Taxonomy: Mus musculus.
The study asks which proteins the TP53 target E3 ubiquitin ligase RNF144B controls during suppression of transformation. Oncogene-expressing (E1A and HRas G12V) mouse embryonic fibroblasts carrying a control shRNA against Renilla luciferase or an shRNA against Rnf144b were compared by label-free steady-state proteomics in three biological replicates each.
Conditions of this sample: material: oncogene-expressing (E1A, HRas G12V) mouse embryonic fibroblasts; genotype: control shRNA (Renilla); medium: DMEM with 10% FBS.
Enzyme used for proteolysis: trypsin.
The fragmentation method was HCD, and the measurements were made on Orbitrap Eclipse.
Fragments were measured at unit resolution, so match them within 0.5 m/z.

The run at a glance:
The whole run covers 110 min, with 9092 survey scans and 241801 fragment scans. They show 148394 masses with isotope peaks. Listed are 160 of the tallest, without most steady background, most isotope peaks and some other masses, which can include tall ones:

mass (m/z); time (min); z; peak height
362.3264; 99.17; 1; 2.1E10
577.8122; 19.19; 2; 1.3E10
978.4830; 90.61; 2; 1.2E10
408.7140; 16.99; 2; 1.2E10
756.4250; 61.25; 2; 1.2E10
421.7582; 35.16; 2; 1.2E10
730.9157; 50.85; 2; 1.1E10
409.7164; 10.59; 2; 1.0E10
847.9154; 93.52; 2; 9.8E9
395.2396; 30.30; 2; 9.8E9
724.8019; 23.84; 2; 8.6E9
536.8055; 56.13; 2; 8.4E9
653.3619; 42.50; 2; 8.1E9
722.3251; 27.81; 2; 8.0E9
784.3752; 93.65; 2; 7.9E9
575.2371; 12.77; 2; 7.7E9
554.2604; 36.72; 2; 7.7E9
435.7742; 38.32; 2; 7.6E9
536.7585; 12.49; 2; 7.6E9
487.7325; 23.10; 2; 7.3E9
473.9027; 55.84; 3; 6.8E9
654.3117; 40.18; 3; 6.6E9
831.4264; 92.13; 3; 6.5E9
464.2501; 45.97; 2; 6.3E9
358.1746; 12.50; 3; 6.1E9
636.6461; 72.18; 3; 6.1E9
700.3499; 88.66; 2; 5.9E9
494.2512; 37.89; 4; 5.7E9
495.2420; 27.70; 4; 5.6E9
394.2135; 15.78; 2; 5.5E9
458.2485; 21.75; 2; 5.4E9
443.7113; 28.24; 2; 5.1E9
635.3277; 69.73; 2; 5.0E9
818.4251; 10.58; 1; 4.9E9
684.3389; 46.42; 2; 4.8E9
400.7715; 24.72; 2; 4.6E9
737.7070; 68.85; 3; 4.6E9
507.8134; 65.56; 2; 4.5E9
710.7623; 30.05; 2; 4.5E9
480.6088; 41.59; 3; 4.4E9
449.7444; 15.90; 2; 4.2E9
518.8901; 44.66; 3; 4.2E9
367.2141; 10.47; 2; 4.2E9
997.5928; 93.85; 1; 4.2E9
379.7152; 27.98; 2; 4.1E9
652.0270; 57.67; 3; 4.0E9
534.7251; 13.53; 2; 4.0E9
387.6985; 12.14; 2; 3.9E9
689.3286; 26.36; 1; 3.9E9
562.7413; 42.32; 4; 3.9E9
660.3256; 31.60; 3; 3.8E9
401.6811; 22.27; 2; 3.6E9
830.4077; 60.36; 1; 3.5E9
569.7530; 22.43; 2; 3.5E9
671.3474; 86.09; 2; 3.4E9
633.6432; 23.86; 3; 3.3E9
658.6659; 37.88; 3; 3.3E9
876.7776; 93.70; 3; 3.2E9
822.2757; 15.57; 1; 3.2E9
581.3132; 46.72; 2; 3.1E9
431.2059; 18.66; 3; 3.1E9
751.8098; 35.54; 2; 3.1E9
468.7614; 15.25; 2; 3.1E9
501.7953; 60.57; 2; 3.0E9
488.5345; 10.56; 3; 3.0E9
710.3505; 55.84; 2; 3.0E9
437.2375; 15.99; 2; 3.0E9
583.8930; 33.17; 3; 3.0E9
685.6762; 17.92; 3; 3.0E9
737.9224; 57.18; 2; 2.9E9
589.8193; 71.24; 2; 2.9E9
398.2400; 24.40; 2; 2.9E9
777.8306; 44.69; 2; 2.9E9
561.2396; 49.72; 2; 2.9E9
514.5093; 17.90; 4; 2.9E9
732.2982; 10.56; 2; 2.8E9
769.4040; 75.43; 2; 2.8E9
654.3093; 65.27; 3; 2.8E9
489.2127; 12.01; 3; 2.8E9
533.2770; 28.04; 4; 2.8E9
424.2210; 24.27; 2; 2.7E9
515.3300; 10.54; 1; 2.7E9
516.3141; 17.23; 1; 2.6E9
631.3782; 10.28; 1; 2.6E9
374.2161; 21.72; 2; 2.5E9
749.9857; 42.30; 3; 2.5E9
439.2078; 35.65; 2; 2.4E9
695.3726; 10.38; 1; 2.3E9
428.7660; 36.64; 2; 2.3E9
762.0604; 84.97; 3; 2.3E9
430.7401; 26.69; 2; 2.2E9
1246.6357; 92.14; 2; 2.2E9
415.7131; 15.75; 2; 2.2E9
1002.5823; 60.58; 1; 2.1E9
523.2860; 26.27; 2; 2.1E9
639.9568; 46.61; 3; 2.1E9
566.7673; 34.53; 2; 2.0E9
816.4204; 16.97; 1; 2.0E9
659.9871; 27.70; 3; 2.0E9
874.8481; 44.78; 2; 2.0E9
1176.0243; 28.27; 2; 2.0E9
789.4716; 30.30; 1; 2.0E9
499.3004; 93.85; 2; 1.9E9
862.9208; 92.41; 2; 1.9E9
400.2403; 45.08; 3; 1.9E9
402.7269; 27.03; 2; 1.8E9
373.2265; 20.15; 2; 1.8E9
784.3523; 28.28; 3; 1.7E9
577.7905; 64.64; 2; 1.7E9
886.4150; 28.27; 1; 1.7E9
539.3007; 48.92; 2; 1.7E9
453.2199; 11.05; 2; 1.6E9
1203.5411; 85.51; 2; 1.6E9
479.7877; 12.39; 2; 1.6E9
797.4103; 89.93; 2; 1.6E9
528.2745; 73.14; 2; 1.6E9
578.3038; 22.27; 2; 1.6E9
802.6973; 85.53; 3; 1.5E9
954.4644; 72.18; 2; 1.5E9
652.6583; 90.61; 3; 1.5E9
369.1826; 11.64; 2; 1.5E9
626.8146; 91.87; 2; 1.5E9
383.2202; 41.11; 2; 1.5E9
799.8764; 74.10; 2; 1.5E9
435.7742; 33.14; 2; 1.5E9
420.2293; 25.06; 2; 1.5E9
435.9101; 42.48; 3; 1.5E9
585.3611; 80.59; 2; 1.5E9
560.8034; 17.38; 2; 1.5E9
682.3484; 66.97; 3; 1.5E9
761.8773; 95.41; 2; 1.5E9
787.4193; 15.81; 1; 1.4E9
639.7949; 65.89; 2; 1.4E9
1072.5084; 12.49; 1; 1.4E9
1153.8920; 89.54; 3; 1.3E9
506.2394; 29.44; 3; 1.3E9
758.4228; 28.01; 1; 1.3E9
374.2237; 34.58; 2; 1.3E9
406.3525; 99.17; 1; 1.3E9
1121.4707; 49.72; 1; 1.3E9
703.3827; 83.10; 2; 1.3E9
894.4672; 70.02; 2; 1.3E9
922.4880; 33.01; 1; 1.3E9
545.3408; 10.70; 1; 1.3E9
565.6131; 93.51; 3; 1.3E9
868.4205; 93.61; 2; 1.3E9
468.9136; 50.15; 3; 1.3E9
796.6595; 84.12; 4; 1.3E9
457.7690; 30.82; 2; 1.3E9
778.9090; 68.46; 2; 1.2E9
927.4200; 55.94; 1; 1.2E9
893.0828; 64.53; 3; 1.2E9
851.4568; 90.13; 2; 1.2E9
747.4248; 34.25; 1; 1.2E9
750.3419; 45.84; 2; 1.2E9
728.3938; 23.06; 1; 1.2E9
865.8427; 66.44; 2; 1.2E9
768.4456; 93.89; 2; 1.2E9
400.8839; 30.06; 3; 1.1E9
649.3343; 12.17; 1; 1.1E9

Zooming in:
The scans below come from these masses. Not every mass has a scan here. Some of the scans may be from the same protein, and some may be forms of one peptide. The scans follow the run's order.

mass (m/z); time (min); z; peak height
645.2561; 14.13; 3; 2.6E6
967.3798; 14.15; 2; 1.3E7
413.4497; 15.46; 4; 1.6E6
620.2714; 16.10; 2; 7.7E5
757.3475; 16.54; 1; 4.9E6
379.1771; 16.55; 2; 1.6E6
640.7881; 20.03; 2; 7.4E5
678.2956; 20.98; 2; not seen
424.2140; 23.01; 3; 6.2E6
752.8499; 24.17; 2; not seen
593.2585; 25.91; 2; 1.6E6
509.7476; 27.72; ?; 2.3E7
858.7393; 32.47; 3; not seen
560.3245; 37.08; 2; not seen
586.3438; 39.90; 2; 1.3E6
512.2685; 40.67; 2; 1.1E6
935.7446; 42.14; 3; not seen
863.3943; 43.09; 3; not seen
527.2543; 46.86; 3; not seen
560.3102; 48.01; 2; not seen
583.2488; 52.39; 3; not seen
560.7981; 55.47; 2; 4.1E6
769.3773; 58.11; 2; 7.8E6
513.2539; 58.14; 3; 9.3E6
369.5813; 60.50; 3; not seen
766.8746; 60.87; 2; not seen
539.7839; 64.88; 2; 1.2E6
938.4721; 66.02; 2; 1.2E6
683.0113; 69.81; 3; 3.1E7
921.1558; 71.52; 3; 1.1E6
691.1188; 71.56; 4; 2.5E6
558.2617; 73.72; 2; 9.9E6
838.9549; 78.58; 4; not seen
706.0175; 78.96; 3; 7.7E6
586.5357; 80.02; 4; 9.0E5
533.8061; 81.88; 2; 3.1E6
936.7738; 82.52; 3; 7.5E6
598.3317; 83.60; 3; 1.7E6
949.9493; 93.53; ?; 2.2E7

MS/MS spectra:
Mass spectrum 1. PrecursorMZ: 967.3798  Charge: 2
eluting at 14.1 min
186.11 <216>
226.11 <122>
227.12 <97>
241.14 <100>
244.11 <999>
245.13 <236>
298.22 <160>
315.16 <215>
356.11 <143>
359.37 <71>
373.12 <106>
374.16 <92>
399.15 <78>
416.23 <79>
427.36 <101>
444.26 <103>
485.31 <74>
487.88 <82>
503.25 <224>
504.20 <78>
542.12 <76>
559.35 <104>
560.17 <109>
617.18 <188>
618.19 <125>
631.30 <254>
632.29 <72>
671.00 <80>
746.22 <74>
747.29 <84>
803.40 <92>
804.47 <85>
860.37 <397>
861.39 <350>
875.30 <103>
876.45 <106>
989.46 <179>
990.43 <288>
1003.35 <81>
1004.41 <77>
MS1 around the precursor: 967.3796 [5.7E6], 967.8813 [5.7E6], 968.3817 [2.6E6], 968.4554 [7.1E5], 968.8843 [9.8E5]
Likeliest peptide: ANEEDEQEEGGDGASGDPK (prob. 99%)
Protein: 28 kDa heat- and acid-stable phosphoprotein (Pdap1, Q3UHX2)
Fragment assignments: 244.11 = y2, 860.37 = y10, 631.30 = y7, 503.25 = y5, 186.11 = b2, 315.16 = b3, 989.46 = y11, 298.22 = b3-NH3, 226.11 = y2-H2O, 559.35 = b5, 444.26 = b4, 803.40 = y9, 399.15 = y4-NH3, 504.20 = y5 13C, 542.12 = b5-NH3, 485.31 = y5-H2O, 746.22 = y8, 632.29 = y7 13C, 359.37 = y3

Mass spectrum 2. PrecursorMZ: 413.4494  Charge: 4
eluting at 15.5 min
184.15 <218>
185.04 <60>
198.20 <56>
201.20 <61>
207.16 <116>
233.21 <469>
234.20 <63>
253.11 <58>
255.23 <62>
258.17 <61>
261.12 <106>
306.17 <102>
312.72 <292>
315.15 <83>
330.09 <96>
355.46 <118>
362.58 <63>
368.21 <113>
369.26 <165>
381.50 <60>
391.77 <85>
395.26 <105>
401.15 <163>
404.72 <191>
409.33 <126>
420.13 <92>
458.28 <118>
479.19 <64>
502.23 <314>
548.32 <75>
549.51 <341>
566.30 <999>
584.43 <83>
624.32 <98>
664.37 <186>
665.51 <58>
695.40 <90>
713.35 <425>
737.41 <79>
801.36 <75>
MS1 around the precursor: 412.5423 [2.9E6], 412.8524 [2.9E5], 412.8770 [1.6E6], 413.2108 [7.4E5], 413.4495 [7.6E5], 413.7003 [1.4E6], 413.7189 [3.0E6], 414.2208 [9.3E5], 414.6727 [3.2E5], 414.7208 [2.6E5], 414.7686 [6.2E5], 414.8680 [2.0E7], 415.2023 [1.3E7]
Likeliest peptide: RTHNDIIHN(+0.98)ENMR (prob. 98%)
Protein: Ezrin (Ezr, P26040)
Fragment assignments: 549.51 = y4, 312.72 = b5++, 664.37 = y5, 369.26 = b6++, 401.15 = y6++, 409.33 = precursor-H2O++++, 395.26 = b3, 306.17 = y2, 624.32 = b5, 330.09 = b8+++, 420.13 = y3, 737.41 = b6, 801.36 = y6, 255.23 = b4++, 258.17 = b2, 665.51 = y5 13C, 198.20 = b3++

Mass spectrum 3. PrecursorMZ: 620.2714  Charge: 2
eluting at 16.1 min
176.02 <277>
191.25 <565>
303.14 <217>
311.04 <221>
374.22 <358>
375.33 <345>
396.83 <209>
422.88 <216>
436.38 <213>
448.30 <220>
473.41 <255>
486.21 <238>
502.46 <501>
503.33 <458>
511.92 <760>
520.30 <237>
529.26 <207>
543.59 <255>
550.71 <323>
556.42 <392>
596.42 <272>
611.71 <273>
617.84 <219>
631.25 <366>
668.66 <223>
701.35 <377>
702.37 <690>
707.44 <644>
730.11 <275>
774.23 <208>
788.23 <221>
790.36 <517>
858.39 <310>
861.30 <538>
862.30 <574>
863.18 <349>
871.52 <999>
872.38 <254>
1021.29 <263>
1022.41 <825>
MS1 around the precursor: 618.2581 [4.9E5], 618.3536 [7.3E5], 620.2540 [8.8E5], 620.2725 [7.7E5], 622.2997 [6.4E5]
Likeliest peptide: AFC(+57.02)C(+57.02)AQQAQR (prob. 99%)
Protein: Tonsoku-like protein (Tonsl, Q6NZL6)
Fragment assignments: 191.25 = a2, 861.30 = y7, 502.46 = y4, 701.35 = y6, 374.22 = y3, 1021.29 = y8, 303.14 = y2

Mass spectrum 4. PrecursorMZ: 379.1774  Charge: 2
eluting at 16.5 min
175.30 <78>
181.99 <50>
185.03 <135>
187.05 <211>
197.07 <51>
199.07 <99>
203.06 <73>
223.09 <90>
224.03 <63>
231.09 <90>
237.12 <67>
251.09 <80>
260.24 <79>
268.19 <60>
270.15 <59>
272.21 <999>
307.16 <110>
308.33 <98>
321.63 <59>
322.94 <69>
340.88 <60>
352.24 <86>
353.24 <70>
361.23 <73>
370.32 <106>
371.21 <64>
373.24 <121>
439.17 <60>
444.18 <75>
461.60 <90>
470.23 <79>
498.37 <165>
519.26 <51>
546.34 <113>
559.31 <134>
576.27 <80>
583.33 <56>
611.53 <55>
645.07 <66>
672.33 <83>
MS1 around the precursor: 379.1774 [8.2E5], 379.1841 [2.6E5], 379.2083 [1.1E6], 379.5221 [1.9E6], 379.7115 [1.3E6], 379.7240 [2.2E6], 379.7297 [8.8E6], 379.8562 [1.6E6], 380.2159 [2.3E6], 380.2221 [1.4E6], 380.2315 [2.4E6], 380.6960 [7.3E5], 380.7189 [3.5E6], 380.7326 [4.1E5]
Likeliest peptide: (-17.03)-QSATDPR (prob. 98%)
Protein: DNA replication licensing factor MCM4 (Mcm4, P49717)
Fragment assignments: 272.21 = y2, 559.31 = y5, 370.32 = precursor-H2O++, 199.07 = b2, 470.23 = y4-H2O, 175.30 = y1, 270.15 = b3, 583.33 = b6, 181.99 = b2-NH3

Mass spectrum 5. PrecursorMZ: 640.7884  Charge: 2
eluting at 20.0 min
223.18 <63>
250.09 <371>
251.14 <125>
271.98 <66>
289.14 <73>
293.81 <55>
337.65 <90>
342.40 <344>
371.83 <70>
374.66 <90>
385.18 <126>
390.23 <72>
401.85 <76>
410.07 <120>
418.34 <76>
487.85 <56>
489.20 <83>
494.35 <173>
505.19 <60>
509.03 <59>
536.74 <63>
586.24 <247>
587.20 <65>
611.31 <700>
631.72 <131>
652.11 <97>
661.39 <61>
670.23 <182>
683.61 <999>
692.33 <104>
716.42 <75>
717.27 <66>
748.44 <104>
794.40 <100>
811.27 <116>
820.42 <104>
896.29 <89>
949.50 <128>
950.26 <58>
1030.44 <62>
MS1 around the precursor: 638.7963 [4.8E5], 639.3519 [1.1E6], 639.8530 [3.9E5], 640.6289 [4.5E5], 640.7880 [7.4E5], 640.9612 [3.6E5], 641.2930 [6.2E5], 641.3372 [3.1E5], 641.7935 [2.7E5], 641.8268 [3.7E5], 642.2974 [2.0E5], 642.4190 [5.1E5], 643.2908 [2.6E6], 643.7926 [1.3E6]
Likeliest peptide: (-17.03)-QC(+57.02)SSSHPEPIR (prob. 99%)
Protein: Phosphatidylinositol 4-phosphate 3-kinase C2 domain-containing subunit alpha (Pik3c2a, Q61194)
Fragment assignments: 611.31 = y5, 670.23 = b6, 631.72 = precursor-H2O++, 385.18 = y3, 748.44 = y6, 652.11 = b6-H2O, 374.66 = y6++, 896.29 = b8, 418.34 = y7++, 271.98 = b2

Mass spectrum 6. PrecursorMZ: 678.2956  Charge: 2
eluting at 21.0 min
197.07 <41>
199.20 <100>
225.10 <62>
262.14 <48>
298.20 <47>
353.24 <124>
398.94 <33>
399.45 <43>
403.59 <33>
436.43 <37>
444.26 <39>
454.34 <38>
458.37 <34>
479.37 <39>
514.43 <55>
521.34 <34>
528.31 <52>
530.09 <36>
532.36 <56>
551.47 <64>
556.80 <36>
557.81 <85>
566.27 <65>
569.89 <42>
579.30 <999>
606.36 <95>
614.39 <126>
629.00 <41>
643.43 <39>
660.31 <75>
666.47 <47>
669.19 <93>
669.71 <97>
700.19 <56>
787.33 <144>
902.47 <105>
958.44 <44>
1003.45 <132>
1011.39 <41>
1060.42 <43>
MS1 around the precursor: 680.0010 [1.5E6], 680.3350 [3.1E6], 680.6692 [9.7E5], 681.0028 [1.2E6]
Likeliest peptide: (-17.03)-QLQTDSGDEHSR (prob. 99%)
Protein: Tetratricopeptide repeat protein 5 (Ttc5, Q99LG4)
Fragment assignments: 787.33 = y7, 1003.45 = y9, 353.24 = b3, 902.47 = y8, 669.19 = precursor-H2O++, 566.27 = y10++, 551.47 = b5-H2O, 225.10 = b2, 700.19 = y6, 528.31 = y4, 262.14 = y2, 197.07 = a2, 643.43 = y5, 454.34 = b4, 436.43 = b4-H2O

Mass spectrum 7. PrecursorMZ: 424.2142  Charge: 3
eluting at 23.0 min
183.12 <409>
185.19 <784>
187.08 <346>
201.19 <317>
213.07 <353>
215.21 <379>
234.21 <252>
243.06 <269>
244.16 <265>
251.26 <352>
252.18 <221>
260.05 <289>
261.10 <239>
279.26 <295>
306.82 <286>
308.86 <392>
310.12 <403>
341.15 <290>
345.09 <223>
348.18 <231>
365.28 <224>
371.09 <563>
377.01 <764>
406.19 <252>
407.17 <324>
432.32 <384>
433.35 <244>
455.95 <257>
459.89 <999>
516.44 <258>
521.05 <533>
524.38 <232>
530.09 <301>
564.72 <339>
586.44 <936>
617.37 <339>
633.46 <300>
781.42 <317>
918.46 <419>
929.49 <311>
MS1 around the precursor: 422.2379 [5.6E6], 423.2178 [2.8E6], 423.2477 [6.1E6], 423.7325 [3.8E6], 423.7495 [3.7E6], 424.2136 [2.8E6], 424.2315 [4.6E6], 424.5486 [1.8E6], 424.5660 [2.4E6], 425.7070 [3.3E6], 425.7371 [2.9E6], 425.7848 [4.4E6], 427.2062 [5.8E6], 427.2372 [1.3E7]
Likeliest peptide: VLEDDITNHSK (prob. 99%)
Protein: Dystonin (Dst, S4R1P5)
Fragment assignments: 586.44 = y10++ or y5, 185.19 = a2, 371.09 = y3, 213.07 = b2, 929.49 = y8, 530.09 = y9++, 341.15 = y6-H2O++, 243.06 = y4++, 234.21 = y2

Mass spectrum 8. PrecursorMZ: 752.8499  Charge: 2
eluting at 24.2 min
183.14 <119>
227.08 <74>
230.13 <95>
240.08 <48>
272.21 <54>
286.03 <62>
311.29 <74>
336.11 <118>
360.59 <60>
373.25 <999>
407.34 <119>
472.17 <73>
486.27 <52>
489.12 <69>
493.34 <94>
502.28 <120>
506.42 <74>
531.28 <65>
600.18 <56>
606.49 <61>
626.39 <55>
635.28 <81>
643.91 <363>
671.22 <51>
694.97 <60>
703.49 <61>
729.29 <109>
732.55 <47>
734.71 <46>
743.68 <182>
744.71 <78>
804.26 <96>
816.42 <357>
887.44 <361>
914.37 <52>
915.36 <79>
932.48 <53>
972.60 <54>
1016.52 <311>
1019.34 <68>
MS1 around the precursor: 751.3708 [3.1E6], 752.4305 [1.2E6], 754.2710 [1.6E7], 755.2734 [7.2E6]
Likeliest peptide: VTQC(+57.02)EASENIPEK (prob. 99%)
Protein: GRIP and coiled-coil domain-containing protein 2 (Gcc2, Q8CHG3)
Fragment assignments: 373.25 = y3, 643.91 = y11-H2O++, 887.44 = y8, 816.42 = y7, 1016.52 = y9, 743.68 = precursor-H2O++, 183.14 = b2-H2O, 729.29 = y6, 311.29 = b3-H2O, 472.17 = b4-NH3, 489.12 = b4, 1019.34 = b9, 703.49 = y12++, 486.27 = y4, 671.22 = b6-H2O

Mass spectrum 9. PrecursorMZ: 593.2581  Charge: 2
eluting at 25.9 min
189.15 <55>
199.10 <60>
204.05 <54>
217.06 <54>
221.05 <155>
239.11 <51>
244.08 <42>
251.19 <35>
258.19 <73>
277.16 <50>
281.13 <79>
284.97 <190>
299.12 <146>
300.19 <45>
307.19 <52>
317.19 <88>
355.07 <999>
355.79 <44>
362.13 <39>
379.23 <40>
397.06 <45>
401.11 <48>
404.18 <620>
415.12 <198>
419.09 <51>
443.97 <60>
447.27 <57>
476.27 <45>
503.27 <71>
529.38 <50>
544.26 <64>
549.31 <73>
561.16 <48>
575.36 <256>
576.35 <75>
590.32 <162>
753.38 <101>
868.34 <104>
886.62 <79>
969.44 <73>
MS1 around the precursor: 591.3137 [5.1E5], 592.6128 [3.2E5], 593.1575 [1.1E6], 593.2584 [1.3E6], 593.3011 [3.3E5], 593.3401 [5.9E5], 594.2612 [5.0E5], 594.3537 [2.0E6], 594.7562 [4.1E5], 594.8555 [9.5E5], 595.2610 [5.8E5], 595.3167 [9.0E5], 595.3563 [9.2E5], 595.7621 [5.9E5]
Likeliest peptide: ESTDYSVPC(+57.02)K (prob. 99%)
Protein: Serine-protein kinase ATM (Atm, Q62388)
Fragment assignments: 404.18 = y3, 415.12 = b4-H2O, 590.32 = y5, 868.34 = y7, 753.38 = y6, 969.44 = y8, 503.27 = y4, 199.10 = b2-H2O, 189.15 = a2, 217.06 = b2, 307.19 = y2

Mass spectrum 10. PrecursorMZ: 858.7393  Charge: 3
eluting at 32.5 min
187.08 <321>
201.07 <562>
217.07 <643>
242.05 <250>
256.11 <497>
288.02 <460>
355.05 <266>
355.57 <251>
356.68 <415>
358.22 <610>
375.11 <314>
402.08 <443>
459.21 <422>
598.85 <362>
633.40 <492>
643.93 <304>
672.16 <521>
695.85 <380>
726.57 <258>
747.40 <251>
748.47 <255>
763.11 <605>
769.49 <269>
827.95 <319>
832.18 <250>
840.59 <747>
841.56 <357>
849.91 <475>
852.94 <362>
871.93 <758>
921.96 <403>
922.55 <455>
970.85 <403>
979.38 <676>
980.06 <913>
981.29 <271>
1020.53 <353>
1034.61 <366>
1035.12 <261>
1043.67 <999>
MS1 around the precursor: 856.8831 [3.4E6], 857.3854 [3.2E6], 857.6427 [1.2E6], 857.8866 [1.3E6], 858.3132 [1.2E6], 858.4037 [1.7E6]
Likeliest peptide: SLSEAQDTSLQQSVSQNHSSTPNK isolated at M+1 (prob. 65%) / SLSEAQDTSLQQSVSQN(+0.98)HSSTPNK (prob. 15%)
The extra dalton could be deamidation or an isotope peak.
Protein: Deoxynucleotidyltransferase terminal-interacting protein 2 (Dnttip2, Q8R2M2), if the peptide is right
Fragment assignments (best match): 1043.67 = y19++, 979.38 = y18++, 358.22 = y3, 201.07 = b2, 633.40 = y6, 288.02 = b3, 459.21 = y4, 921.96 = y17++, 970.85 = b18++, 827.95 = y15++, 832.18 = b8

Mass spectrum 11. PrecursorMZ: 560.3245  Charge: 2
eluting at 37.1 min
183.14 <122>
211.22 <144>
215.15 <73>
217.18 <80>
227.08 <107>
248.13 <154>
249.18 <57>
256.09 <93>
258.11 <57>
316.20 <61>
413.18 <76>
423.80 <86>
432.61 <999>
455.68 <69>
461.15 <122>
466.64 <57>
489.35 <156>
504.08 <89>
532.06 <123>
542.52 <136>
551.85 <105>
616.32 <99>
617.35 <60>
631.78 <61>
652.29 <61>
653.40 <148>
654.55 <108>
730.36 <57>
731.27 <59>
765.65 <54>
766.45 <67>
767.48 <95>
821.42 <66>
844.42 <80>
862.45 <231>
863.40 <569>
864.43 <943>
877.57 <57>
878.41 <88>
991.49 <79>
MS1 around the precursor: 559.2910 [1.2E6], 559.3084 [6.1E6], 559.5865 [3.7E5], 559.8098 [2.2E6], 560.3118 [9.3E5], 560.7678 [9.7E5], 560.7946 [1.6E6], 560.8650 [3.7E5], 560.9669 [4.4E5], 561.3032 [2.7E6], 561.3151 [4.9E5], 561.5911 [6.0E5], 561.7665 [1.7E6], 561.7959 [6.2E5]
Likeliest peptide: KFIDQVIEK (prob. 90%)
Protein: Poly(A)-specific ribonuclease PARN (Parn, Q8VDG3)
Fragment assignments: 248.13 = a2, 616.32 = y5, 844.42 = y7 or b7, 991.49 = y8

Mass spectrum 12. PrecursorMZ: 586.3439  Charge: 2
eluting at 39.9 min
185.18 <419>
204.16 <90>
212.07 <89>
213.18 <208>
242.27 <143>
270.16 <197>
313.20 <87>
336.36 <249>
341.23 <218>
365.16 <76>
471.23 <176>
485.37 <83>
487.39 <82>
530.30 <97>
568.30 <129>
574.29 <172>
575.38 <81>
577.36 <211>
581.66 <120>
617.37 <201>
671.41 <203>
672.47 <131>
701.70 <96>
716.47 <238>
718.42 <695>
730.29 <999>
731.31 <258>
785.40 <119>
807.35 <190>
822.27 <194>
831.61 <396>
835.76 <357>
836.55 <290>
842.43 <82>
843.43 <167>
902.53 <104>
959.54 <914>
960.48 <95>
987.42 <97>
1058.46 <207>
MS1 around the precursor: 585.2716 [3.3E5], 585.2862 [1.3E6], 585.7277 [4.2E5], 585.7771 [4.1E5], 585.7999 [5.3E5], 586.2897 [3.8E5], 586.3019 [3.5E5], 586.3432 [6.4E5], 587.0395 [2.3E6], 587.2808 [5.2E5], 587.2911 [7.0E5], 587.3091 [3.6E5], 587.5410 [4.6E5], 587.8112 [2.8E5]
Likeliest peptide: VLGAITSVQQR (prob. 99%)
Protein: Eukaryotic peptide chain release factor subunit 1 (Etf1, Q8BWY3)
Fragment assignments: 959.54 = y9, 718.42 = y6, 185.18 = a2, 831.61 = y7, 341.23 = b4, 577.36 = precursor-H2O++, 213.18 = b2, 617.37 = y5, 270.16 = b3, 242.27 = a3, 902.53 = y8, 530.30 = y4, 960.48 = y9 13C, 313.20 = a4

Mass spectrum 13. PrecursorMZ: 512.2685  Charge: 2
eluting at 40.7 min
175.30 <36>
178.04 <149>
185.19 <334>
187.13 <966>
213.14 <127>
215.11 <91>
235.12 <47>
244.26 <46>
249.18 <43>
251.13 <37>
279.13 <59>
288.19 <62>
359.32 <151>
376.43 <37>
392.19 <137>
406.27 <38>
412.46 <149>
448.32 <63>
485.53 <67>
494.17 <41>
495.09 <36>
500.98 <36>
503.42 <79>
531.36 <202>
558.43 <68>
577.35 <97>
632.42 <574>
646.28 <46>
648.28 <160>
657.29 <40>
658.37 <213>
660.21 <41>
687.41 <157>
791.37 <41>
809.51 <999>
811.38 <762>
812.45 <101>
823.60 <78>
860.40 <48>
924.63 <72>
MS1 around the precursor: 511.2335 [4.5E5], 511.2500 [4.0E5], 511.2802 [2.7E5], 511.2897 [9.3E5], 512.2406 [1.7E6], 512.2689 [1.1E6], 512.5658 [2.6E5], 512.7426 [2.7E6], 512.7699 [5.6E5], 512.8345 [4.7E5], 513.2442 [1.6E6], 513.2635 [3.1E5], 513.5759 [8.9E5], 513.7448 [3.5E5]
Likeliest peptide: VIYAEC(+57.02)LR (prob. 99%)
Protein: Serine-protein kinase ATM (Atm, Q62388)
Fragment assignments: 811.38 = y6, 185.19 = a2, 648.28 = y5, 213.14 = b2, 812.45 = y6 13C, 577.35 = y4, 503.42 = precursor-H2O++, 558.43 = b5-H2O, 448.32 = y3, 288.19 = y2, 406.27 = y6++

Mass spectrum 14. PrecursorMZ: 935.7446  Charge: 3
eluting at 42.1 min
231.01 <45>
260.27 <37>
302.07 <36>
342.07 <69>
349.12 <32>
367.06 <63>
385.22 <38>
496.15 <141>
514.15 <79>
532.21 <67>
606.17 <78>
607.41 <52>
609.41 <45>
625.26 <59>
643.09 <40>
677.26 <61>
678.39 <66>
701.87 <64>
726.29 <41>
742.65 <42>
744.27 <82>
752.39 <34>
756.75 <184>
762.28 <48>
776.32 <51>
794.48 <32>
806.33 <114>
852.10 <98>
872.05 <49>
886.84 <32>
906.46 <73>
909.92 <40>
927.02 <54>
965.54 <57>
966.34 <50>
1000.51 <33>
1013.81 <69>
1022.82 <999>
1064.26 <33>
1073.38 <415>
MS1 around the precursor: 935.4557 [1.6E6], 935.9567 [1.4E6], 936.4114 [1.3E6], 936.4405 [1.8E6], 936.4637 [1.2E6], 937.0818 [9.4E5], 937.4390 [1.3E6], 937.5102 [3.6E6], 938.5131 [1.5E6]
Likeliest peptide: EGDTEETPEDSLTAGGDTGGREPVEEK (prob. 90%)
Protein: General transcription factor 3C polypeptide 4 (Gtf3c4, Q8BMQ2)
Fragment assignments: 1022.82 = y20++, 1073.38 = y21++, 852.10 = y17++, 744.27 = b7-H2O, 514.15 = b5-H2O, 532.21 = b5, 762.28 = b7, 385.22 = b4-H2O, 302.07 = b3, 1000.51 = y9

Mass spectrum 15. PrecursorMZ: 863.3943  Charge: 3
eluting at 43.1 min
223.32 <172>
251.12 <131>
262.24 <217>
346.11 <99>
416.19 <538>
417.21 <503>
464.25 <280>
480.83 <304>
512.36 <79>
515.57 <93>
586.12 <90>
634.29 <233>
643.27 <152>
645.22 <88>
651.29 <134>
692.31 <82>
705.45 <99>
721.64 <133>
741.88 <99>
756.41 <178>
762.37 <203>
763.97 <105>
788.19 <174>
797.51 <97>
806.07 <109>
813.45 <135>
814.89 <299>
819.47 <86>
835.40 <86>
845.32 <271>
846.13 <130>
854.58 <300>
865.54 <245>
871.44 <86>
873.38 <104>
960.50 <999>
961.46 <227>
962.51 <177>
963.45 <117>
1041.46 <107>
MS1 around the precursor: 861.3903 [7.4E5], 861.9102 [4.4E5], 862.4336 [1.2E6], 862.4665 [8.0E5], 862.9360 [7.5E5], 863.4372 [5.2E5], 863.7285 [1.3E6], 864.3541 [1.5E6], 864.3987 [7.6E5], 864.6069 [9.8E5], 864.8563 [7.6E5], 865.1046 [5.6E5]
Likeliest peptide: KSDLAQLGGGGGGGDDNEPTGAGISDDK (prob. 90%)
Protein: Deoxynucleotidyltransferase terminal-interacting protein 2 (Dnttip2, Q8R2M2)
Fragment assignments: 960.50 = y10, 416.19 = a4, 480.83 = y10++, 854.58 = b19-H2O++, 814.89 = b18++, 464.25 = y4, 634.29 = y6, 961.46 = y10 13C, 262.24 = y2, 762.37 = y8, 756.41 = b7, 643.27 = b6, 813.45 = b8, 806.07 = b18-H2O++, 1041.46 = b12, 705.45 = y7, 512.36 = b12-H2O++

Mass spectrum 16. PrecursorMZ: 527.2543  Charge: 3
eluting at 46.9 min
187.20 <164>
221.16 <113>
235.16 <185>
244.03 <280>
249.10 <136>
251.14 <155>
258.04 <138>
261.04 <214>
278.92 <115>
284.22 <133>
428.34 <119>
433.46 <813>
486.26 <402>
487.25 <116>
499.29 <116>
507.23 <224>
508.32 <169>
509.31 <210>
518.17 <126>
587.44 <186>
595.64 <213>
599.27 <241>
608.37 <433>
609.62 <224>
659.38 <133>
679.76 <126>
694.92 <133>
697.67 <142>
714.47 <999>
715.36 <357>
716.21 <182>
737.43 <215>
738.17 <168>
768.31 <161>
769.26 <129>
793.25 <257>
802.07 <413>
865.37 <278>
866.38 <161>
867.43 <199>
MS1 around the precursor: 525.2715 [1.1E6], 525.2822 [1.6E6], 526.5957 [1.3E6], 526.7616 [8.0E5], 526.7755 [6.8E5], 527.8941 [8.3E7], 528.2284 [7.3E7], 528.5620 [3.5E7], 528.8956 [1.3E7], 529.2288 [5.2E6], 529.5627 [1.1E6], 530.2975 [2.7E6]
Likeliest peptide: RSLELDPC(+57.02)TGFQ(+0.98)R (prob. 60%) / RSLELDPC(+57.02)TGFQR isolated at M+1 (prob. 10%) / R(+0.98)SLELDPC(+57.02)TGFQR (prob. 5%)
Protein: Poly(A)-specific ribonuclease PARN (Parn, Q8VDG3), if the peptide is right
Fragment assignments (best match): 714.47 = b6, 433.46 = y7++, 486.26 = b4 or b8++, 715.36 = b6 13C, 244.03 = b2 or b4++, 599.27 = b5

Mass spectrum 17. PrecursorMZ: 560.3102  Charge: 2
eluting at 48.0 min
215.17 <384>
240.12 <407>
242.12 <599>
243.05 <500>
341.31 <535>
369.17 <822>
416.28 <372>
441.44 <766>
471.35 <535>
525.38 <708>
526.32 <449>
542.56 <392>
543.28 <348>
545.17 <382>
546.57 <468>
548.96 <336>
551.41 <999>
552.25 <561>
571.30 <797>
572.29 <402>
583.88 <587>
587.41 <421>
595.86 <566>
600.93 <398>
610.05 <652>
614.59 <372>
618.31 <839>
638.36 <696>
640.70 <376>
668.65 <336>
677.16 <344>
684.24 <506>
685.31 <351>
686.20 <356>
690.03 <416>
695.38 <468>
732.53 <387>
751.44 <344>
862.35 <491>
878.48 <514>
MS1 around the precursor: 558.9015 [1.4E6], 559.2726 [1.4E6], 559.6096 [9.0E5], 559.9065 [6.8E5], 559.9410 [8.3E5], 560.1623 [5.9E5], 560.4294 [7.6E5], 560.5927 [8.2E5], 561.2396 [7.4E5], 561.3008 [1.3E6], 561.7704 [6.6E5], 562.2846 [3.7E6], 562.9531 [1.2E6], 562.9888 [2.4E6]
Likeliest peptide: (-17.03)-QQEIIHLQK (prob. 95%)
Protein: GRIP and coiled-coil domain-containing protein 2 (Gcc2, Q8CHG3)
Fragment assignments: 551.41 = precursor-H2O++, 369.17 = b3, 525.38 = y4, 638.36 = y5, 341.31 = a3, 240.12 = b2, 732.53 = b6, 751.44 = y6

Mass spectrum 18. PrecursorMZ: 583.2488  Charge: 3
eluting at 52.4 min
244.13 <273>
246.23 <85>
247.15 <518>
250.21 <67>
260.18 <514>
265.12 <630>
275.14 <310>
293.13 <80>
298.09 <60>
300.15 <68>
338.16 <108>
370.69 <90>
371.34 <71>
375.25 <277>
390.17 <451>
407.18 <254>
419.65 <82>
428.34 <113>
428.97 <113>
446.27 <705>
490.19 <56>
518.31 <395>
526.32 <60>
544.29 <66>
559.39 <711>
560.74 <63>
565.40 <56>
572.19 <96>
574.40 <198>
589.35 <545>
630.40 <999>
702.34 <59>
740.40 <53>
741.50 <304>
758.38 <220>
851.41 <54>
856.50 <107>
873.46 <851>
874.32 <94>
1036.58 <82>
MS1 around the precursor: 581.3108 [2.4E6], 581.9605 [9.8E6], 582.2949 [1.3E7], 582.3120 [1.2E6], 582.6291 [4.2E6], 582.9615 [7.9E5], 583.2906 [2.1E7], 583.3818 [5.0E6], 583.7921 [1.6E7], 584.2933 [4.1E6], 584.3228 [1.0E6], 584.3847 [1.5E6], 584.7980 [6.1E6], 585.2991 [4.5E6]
Likeliest peptide: EDEQEEGGDGASGDPKK (prob. 55%)
Protein: 28 kDa heat- and acid-stable phosphoprotein (Pdap1, Q3UHX2), if the peptide is right
Fragment assignments: 559.39 = y12++ or b11++, 275.14 = y2, 244.13 = y4++, 371.34 = y8-H2O++, 544.29 = y5, 526.32 = y5-H2O, 702.34 = y7

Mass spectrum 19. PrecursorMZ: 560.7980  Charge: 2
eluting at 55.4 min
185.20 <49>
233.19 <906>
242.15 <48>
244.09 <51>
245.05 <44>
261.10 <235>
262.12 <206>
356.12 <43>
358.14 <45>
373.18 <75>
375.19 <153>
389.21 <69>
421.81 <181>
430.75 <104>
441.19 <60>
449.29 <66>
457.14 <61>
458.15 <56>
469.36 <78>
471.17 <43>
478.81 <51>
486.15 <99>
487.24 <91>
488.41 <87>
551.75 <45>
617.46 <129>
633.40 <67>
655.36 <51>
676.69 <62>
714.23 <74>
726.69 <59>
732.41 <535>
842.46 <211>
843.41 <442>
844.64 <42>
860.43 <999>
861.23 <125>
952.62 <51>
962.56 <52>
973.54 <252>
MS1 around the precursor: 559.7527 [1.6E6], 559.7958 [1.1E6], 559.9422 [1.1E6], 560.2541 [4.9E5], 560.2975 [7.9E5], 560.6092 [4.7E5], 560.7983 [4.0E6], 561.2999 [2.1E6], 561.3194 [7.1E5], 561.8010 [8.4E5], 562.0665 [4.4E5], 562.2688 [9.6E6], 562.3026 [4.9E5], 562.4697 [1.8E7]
Likeliest peptide: FLQDEIIDK (prob. 99%)
Protein: Sorting nexin-3 (Snx3, O70492)
Fragment assignments: 860.43 = y7, 233.19 = a2, 732.41 = y6, 843.41 = y7-NH3, 973.54 = y8, 261.10 = b2, 842.46 = b7-NH3 or y7-H2O, 262.12 = y2, 421.81 = y7-H2O++, 375.19 = y3, 617.46 = y5, 430.75 = y7++, 486.15 = b4-H2O, 389.21 = b3, 633.40 = b5, 551.75 = precursor-H2O++

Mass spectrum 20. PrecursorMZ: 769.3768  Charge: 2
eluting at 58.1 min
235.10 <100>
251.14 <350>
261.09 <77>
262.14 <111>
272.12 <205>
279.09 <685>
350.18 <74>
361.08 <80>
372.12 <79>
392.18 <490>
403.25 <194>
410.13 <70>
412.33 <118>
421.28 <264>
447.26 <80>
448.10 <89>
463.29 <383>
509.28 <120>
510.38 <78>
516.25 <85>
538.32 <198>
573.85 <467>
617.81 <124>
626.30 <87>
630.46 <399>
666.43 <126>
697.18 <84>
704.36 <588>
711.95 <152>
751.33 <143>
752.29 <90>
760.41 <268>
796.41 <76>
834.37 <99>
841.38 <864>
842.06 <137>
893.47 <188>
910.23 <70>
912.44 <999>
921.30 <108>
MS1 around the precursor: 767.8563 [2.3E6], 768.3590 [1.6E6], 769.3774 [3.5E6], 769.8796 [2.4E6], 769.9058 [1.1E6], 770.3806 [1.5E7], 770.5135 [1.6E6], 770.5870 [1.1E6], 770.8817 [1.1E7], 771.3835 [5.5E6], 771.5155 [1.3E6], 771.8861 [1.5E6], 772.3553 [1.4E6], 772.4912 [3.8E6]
Likeliest peptide: DYIAYAHSTIMPR (prob. 99%)
Protein: DNA replication licensing factor MCM4 (Mcm4, P49717)
Fragment assignments: 912.44 = y8, 841.38 = y7, 279.09 = b2, 704.36 = y6, 392.18 = b3, 573.85 = y10++, 630.46 = y11++, 463.29 = b4, 251.14 = a2, 760.41 = precursor-H2O++, 421.28 = y7++, 272.12 = y2, 538.32 = y9++, 403.25 = y3, 711.95 = y12++, 412.33 = y7-H2O++, 921.30 = b8, 834.37 = b7, 626.30 = b5, 516.25 = y4, 697.18 = b6, 261.09 = b2-H2O

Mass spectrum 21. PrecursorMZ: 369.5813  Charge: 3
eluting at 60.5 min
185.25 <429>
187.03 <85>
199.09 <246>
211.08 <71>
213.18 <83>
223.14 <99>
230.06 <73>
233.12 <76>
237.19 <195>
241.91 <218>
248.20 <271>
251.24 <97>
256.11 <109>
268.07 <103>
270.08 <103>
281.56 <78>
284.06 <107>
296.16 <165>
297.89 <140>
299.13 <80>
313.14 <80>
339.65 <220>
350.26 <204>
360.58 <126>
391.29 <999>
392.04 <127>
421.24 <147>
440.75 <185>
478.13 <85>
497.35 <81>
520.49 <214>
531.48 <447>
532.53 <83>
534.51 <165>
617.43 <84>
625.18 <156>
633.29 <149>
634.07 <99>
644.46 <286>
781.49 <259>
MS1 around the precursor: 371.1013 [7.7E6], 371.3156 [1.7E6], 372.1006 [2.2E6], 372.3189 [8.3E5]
Likeliest peptide: ILVHLGLLTK (prob. 99%)
Protein: Alpha-1,6-mannosylglycoprotein 6-beta-N-acetylglucosaminyltransferase A (Mgat5, Q8R4G6)
Fragment assignments: 391.29 = y7++, 531.48 = y5, 644.46 = y6, 248.20 = y2, 781.49 = y7, 440.75 = y8++, 532.53 = y5 13C, 497.35 = y9++, 230.06 = y2-H2O

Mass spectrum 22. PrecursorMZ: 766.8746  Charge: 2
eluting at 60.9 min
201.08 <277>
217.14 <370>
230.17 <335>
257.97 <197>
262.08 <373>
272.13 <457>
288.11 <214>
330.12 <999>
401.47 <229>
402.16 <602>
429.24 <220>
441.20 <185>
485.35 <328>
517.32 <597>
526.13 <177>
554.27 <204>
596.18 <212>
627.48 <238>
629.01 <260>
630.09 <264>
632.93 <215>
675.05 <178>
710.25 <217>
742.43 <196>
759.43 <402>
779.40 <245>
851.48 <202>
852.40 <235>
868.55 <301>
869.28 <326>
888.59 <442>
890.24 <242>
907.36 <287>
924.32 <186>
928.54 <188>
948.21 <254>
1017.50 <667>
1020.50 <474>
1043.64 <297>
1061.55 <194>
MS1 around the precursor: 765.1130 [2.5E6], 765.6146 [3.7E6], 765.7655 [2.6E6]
Likeliest peptide: TDLVSEEELN(+0.98)NLR (prob. 90%) / TDLVSEEELNN(+0.98)LR (prob. 10%)
Too few site-determining ions to place the modification firmly.
Protein: Zinc-regulated GTPase metalloprotein activator 1 (Zng1, Q8VEH6)
Fragment assignments (best match): 330.12 = b3, 1017.50 = y8, 402.16 = y3, 517.32 = y4, 888.59 = y7, 759.43 = y6, 217.14 = b2, 429.24 = b4, 288.11 = y2, 742.43 = y6-NH3

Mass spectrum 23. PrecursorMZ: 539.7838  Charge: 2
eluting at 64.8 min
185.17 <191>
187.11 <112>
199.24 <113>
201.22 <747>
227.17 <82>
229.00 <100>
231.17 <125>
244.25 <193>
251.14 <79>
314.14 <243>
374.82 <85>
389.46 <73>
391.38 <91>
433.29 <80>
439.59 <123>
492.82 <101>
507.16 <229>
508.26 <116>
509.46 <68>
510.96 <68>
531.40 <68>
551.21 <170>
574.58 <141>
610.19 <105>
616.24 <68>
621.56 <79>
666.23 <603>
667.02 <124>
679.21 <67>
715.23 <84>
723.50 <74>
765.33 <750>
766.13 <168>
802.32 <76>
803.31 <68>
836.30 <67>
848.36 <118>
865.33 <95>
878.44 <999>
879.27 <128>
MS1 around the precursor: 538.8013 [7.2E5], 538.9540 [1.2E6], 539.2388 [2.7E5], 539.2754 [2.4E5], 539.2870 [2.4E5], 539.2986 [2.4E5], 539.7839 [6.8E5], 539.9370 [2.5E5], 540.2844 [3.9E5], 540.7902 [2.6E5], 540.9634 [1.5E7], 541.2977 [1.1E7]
Likeliest peptide: SLLVDC(+57.02)FPK (prob. 99%)
Protein: Serine-protein kinase ATM (Atm, Q62388)
Fragment assignments: 878.44 = y7, 765.33 = y6, 201.22 = b2, 666.23 = y5, 314.14 = b3, 244.25 = y2, 551.21 = y4, 766.13 = y6 13C, 879.27 = y7 13C, 227.17 = y2-NH3

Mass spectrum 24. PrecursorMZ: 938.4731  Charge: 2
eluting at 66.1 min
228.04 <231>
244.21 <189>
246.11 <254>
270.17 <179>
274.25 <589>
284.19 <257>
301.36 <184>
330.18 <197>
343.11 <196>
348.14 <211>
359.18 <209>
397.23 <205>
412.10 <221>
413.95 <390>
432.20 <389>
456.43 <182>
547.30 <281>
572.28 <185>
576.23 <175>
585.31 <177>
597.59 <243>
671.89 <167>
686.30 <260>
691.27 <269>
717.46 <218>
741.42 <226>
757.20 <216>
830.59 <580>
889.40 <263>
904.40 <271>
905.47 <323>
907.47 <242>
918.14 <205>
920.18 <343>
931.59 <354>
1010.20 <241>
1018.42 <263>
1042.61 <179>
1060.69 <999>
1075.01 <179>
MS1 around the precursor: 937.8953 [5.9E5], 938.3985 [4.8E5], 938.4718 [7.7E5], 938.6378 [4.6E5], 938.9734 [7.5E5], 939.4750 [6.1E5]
Likeliest peptide: IC(+57.02)SALDGVETPSVTEAVK (prob. 90%)
Protein: Phosphatidylinositol 4-phosphate 3-kinase C2 domain-containing subunit alpha (Pik3c2a, Q61194)
Fragment assignments: 1060.69 = y10, 274.25 = b2, 830.59 = y8, 432.20 = b4, 931.59 = y9, 547.30 = y5, 246.11 = a2 or y2, 717.46 = b7, 1042.61 = y10-H2O

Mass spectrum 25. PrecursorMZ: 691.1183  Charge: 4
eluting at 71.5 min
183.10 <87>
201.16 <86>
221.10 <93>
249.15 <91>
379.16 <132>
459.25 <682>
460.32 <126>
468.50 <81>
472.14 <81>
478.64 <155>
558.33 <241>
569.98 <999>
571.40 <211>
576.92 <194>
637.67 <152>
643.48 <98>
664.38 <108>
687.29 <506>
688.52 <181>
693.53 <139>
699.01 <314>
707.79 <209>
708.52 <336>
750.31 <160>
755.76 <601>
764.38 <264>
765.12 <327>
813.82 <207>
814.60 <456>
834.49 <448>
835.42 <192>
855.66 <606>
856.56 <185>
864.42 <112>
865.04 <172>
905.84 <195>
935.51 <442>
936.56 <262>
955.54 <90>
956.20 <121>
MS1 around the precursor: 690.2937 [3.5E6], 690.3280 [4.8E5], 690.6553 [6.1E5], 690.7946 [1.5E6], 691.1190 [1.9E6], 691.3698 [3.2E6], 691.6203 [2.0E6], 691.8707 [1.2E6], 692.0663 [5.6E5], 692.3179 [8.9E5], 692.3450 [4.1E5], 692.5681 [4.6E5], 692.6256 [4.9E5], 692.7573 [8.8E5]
Likeliest peptide: LQHVSTAPHLDQSIVTVTFEVPGSAK (prob. 99%)
Protein: Zinc-regulated GTPase metalloprotein activator 1 (Zng1, Q8VEH6)
Fragment assignments: 459.25 = y5, 855.66 = b16-H2O++, 687.29 = y7, 834.49 = y8 or b8, 935.51 = y9, 699.01 = b13-H2O++, 764.38 = b14++, 936.56 = y9 13C, 558.33 = y6, 707.79 = b13++, 813.82 = b15++ or b23-H2O+++, 576.92 = b16+++, 379.16 = b3, 864.42 = b16++, 664.38 = b12++, 643.48 = y18+++ or b18+++, 955.54 = b18-H2O++ or y18-H2O++, 201.16 = y2-NH3, 468.50 = y9++

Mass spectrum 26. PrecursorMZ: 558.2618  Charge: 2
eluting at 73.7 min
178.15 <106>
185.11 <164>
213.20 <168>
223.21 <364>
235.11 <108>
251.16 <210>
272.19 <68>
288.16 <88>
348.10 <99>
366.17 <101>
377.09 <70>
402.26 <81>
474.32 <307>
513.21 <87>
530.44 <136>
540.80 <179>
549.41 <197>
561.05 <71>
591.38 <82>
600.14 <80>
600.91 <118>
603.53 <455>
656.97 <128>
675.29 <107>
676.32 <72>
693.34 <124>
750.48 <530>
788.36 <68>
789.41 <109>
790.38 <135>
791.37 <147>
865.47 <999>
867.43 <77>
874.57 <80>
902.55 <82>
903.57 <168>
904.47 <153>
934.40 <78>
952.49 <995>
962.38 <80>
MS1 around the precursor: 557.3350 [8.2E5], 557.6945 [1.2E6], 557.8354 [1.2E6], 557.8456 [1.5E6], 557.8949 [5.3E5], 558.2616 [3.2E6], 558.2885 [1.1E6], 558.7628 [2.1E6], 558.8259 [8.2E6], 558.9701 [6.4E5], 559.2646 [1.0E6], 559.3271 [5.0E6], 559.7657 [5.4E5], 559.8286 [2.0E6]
Likeliest peptide: YSDFEWLR (prob. 99%)
Protein: Sorting nexin-3 (Snx3, O70492)
Fragment assignments: 865.47 = y6, 952.49 = y7, 750.48 = y5, 603.53 = y4, 223.21 = a2, 474.32 = y3, 251.16 = b2, 549.41 = precursor-H2O++, 366.17 = b3, 348.10 = b3-H2O, 288.16 = y2, 513.21 = b4, 934.40 = y7-H2O

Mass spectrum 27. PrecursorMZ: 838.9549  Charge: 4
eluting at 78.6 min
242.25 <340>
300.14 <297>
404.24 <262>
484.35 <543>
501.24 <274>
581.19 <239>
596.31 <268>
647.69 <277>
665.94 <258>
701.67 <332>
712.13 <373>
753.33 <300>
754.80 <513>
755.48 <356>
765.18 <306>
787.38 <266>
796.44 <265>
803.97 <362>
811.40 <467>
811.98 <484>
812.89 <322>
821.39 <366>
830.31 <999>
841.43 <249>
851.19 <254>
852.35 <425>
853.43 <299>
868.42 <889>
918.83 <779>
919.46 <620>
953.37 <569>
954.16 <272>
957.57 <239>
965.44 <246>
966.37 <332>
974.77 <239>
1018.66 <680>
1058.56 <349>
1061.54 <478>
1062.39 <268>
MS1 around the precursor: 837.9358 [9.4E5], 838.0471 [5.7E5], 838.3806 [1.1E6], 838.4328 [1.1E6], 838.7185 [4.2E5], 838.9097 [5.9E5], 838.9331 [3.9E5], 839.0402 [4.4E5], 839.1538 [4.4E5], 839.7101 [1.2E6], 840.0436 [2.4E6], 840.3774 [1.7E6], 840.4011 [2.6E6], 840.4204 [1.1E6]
Likeliest peptide: EFKPADSSLQQSEAVILSETISPLRPQRPK isolated at M+1 (prob. 85%)
Protein: Dedicator of cytokinesis protein 1 (Dock1, Q8BUR4)
Fragment assignments: 868.42 = y15++, 953.37 = y17++, 1061.54 = y19++, 966.37 = b18++, 596.31 = y10++

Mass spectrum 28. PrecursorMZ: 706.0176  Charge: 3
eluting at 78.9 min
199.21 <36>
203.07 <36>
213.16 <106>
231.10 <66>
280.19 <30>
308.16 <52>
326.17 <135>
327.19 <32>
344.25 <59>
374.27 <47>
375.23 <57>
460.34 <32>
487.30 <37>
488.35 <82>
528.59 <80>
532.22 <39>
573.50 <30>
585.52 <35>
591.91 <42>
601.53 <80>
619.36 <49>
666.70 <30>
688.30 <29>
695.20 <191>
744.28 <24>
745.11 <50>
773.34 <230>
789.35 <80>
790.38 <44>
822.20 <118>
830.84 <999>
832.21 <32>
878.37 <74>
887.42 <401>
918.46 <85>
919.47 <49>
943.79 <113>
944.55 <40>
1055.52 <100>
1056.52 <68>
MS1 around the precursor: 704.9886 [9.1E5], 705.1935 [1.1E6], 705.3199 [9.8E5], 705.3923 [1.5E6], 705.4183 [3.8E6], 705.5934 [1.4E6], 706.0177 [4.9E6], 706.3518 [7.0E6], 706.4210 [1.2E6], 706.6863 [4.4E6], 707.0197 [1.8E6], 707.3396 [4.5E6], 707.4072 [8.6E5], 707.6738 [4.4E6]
Likeliest peptide: ETLLN(+0.98)GVGYLHEGLSPMER (prob. 90%)
Protein: U5 small nuclear ribonucleoprotein 200 kDa helicase (Snrnp200, Q6P4T2)
Fragment assignments: 830.84 = y15++, 887.42 = y16++, 773.34 = y14++, 695.20 = y12++, 326.17 = b3-H2O, 822.20 = y15-NH3++, 943.79 = y17++, 213.16 = b2-H2O, 1055.52 = y9, 918.46 = y8, 528.59 = y9++, 789.35 = y7, 1056.52 = y9 13C, 231.10 = b2, 344.25 = b3, 919.47 = y8 13C, 619.36 = y5, 790.38 = y7 13C, 532.22 = y4, 203.07 = a2

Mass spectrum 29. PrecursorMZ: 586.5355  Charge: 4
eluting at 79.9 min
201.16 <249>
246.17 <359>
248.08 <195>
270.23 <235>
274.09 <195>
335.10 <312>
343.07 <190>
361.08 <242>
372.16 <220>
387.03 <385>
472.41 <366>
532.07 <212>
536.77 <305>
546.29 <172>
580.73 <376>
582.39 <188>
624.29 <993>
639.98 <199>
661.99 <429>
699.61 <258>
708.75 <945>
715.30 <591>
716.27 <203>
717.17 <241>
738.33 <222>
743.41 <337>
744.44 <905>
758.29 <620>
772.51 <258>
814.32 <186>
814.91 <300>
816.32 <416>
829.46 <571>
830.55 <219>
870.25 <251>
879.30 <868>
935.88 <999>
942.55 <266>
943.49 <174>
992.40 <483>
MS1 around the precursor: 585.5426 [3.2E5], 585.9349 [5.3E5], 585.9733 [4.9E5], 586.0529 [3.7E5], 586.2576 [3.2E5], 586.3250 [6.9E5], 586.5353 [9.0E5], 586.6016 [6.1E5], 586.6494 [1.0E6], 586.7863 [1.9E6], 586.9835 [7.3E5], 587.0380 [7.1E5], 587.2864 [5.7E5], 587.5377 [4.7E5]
Likeliest peptide: LSC(+57.02)LIEIVHSDLFTQHDC(+57.02)R (prob. 99%)
Protein: Dedicator of cytokinesis protein 1 (Dock1, Q8BUR4)
Fragment assignments: 935.88 = y15++, 624.29 = y15+++, 708.75 = y11++, 879.30 = y14++ or b15++, 758.29 = y12++, 715.30 = y5, 829.46 = b7, 992.40 = y16++, 661.99 = y16+++, 816.32 = y6, 335.10 = y2, 201.16 = b2, 361.08 = b3, 830.55 = b7 13C, 639.98 = y10++, 343.07 = b3-H2O, 582.39 = precursor-H2O++++, 814.32 = y13++

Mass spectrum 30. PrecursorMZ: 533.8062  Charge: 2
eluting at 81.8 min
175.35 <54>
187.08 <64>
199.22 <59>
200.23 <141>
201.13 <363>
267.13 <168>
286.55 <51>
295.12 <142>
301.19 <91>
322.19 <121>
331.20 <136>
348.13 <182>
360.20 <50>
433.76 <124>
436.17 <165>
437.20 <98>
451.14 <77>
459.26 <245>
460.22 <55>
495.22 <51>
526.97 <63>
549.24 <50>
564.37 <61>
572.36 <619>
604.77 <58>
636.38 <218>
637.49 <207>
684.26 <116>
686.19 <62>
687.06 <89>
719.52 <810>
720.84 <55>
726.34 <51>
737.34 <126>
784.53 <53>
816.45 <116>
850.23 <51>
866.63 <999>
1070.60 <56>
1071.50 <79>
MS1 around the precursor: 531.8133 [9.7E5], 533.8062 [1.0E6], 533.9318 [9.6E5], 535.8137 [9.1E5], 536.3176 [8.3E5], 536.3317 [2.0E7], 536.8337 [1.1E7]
Likeliest peptide: SLFFLQGVR (prob. 99%)
Protein: Lysosome-associated membrane glycoprotein 1 (Lamp1, P11438)
Fragment assignments: 866.63 = y7, 719.52 = y6, 572.36 = y5, 201.13 = b2, 459.26 = y4, 348.13 = b3, 331.20 = y3, 433.76 = y7++, 460.22 = y4 13C, 495.22 = b4, 360.20 = y6++

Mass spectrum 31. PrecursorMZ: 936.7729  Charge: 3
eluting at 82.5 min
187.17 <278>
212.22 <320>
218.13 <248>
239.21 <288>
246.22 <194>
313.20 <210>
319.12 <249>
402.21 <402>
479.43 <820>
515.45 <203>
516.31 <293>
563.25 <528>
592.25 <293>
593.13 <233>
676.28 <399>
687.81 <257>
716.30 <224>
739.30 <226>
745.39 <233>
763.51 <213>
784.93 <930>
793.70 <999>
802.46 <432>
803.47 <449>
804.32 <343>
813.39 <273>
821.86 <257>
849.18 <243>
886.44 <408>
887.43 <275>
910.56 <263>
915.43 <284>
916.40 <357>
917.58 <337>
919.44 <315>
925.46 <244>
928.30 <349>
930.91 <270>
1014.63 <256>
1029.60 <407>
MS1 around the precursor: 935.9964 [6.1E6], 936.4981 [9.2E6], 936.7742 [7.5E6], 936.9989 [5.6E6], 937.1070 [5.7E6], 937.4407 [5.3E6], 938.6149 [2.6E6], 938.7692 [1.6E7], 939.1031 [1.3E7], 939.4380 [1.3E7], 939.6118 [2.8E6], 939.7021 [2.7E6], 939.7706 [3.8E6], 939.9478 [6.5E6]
Likeliest peptide: HTGPGILSM(+15.99)ANAGPNTNGSQFFIC(+57.02)TAK isolated at M+1 (prob. 90%)
Protein: Peptidyl-prolyl cis-trans isomerase A (Ppia, P17742)
Fragment assignments: 479.43 = y4, 563.25 = b6, 886.44 = y7, 676.28 = b7, 592.25 = y5, 239.21 = b2, 887.43 = y7 13C, 910.56 = b9, 821.86 = y15++, 1014.63 = y8, 319.12 = y3, 218.13 = y2, 745.39 = b8-H2O, 739.30 = y6, 763.51 = b8

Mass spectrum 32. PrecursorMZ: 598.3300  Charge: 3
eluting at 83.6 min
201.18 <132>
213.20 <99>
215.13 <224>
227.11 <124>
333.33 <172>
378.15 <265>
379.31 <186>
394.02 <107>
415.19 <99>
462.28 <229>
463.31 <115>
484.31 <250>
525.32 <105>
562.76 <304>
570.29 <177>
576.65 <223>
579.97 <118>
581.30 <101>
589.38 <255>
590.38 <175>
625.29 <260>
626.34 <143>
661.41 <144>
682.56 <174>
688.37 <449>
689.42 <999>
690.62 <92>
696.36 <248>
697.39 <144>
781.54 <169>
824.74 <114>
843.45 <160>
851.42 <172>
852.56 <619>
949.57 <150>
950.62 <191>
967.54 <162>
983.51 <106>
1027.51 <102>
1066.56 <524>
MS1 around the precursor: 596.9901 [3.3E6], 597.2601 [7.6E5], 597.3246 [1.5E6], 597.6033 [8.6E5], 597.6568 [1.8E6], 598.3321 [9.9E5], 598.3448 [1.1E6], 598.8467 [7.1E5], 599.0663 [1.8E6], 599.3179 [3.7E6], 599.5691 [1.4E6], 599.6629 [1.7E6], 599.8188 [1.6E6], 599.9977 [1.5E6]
Likeliest peptide: ILVHILPYFAYEGTR isolated at M+1 (prob. 99%)
Protein: Serine-protein kinase ATM (Atm, Q62388)
Fragment assignments: 689.42 = b6, 625.29 = y5, 696.36 = y6, 462.28 = y4, 333.33 = y3, 843.45 = y7, 949.57 = b8, 697.39 = y6 13C, 227.11 = b2, 394.02 = b7++

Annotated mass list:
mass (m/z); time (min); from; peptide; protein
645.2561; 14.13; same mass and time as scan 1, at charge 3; ANEEDEQEEGGDGASGDPK; Pdap1
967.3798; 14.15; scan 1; ANEEDEQEEGGDGASGDPK; Pdap1
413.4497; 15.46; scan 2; RTHNDIIHN(+0.98)ENMR; Ezr
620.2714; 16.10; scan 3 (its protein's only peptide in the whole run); AFC(+57.02)C(+57.02)AQQAQR; Tonsl (rests on one peptide)
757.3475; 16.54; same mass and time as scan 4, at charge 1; (-17.03)-QSATDPR; Mcm4
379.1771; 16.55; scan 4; (-17.03)-QSATDPR; Mcm4
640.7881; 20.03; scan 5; (-17.03)-QC(+57.02)SSSHPEPIR; Pik3c2a
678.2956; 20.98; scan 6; (-17.03)-QLQTDSGDEHSR; Ttc5
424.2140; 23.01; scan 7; VLEDDITNHSK; Dst
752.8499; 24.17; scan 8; VTQC(+57.02)EASENIPEK; Gcc2
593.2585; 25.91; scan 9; ESTDYSVPC(+57.02)K; Atm
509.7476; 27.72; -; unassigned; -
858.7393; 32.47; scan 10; SLSEAQDTSLQQSVSQNHSSTPNK isolated at M+1 (uncertain); Dnttip2, if the peptide is right
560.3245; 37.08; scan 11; KFIDQVIEK; Parn
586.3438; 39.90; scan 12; VLGAITSVQQR; Etf1
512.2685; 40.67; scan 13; VIYAEC(+57.02)LR; Atm
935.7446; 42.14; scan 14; EGDTEETPEDSLTAGGDTGGREPVEEK; Gtf3c4
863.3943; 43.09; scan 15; KSDLAQLGGGGGGGDDNEPTGAGISDDK; Dnttip2
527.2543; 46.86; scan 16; RSLELDPC(+57.02)TGFQ(+0.98)R (uncertain); Parn, if the peptide is right
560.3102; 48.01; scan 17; (-17.03)-QQEIIHLQK; Gcc2
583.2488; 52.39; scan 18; EDEQEEGGDGASGDPKK (uncertain); Pdap1, if the peptide is right
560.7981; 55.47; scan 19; FLQDEIIDK; Snx3
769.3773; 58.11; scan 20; DYIAYAHSTIMPR; Mcm4
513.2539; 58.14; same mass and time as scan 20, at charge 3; DYIAYAHSTIMPR; Mcm4
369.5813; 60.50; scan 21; ILVHLGLLTK; Mgat5
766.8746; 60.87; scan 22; TDLVSEEELN(+0.98)NLR (site uncertain); Zng1
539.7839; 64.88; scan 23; SLLVDC(+57.02)FPK; Atm
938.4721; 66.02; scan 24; IC(+57.02)SALDGVETPSVTEAVK; Pik3c2a
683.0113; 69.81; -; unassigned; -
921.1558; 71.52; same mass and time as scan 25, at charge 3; LQHVSTAPHLDQSIVTVTFEVPGSAK; Zng1
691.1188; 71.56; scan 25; LQHVSTAPHLDQSIVTVTFEVPGSAK; Zng1
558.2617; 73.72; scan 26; YSDFEWLR; Snx3
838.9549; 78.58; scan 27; EFKPADSSLQQSEAVILSETISPLRPQRPK isolated at M+1; Dock1
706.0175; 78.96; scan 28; ETLLN(+0.98)GVGYLHEGLSPMER; Snrnp200
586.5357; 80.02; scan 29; LSC(+57.02)LIEIVHSDLFTQHDC(+57.02)R; Dock1
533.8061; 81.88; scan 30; SLFFLQGVR; Lamp1
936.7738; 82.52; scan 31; HTGPGILSM(+15.99)ANAGPNTNGSQFFIC(+57.02)TAK isolated at M+1; Ppia
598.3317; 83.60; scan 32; ILVHILPYFAYEGTR isolated at M+1; Atm
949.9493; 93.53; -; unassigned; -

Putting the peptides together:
- Scans 4 and 20: 2 peptides of DNA replication licensing factor MCM4 (Mcm4, P49717). These scans cover residues 688-700 and 770-776 of its 862 residues.
- Scans 5 and 24: 2 peptides of Phosphatidylinositol 4-phosphate 3-kinase C2 domain-containing subunit alpha (Pik3c2a, Q61194). These scans cover residues 12-22 and 585-602 of its 1686 residues.
- Scans 8 and 17: 2 peptides of GRIP and coiled-coil domain-containing protein 2 (Gcc2, Q8CHG3). These scans cover residues 212-220 and 277-289 of its 1680 residues.
- Scans 9, 13, 23 and 32: 4 peptides of Serine-protein kinase ATM (Atm, Q62388). These scans cover residues 375-384, 1284-1307 and 2343-2350 of its 3066 residues.
- Scans 19 and 26: 2 peptides of Sorting nexin-3 (Snx3, O70492). These scans cover residues 71-78 and 144-152 of its 162 residues.
- Scans 22 and 25: 2 peptides of Zinc-regulated GTPase metalloprotein activator 1 (Zng1, Q8VEH6). These scans cover residues 203-215 and 258-283 of its 393 residues.
- Scans 27 and 29: 2 peptides of Dedicator of cytokinesis protein 1 (Dock1, Q8BUR4). These scans cover residues 838-856 and 1713-1742 of its 1865 residues.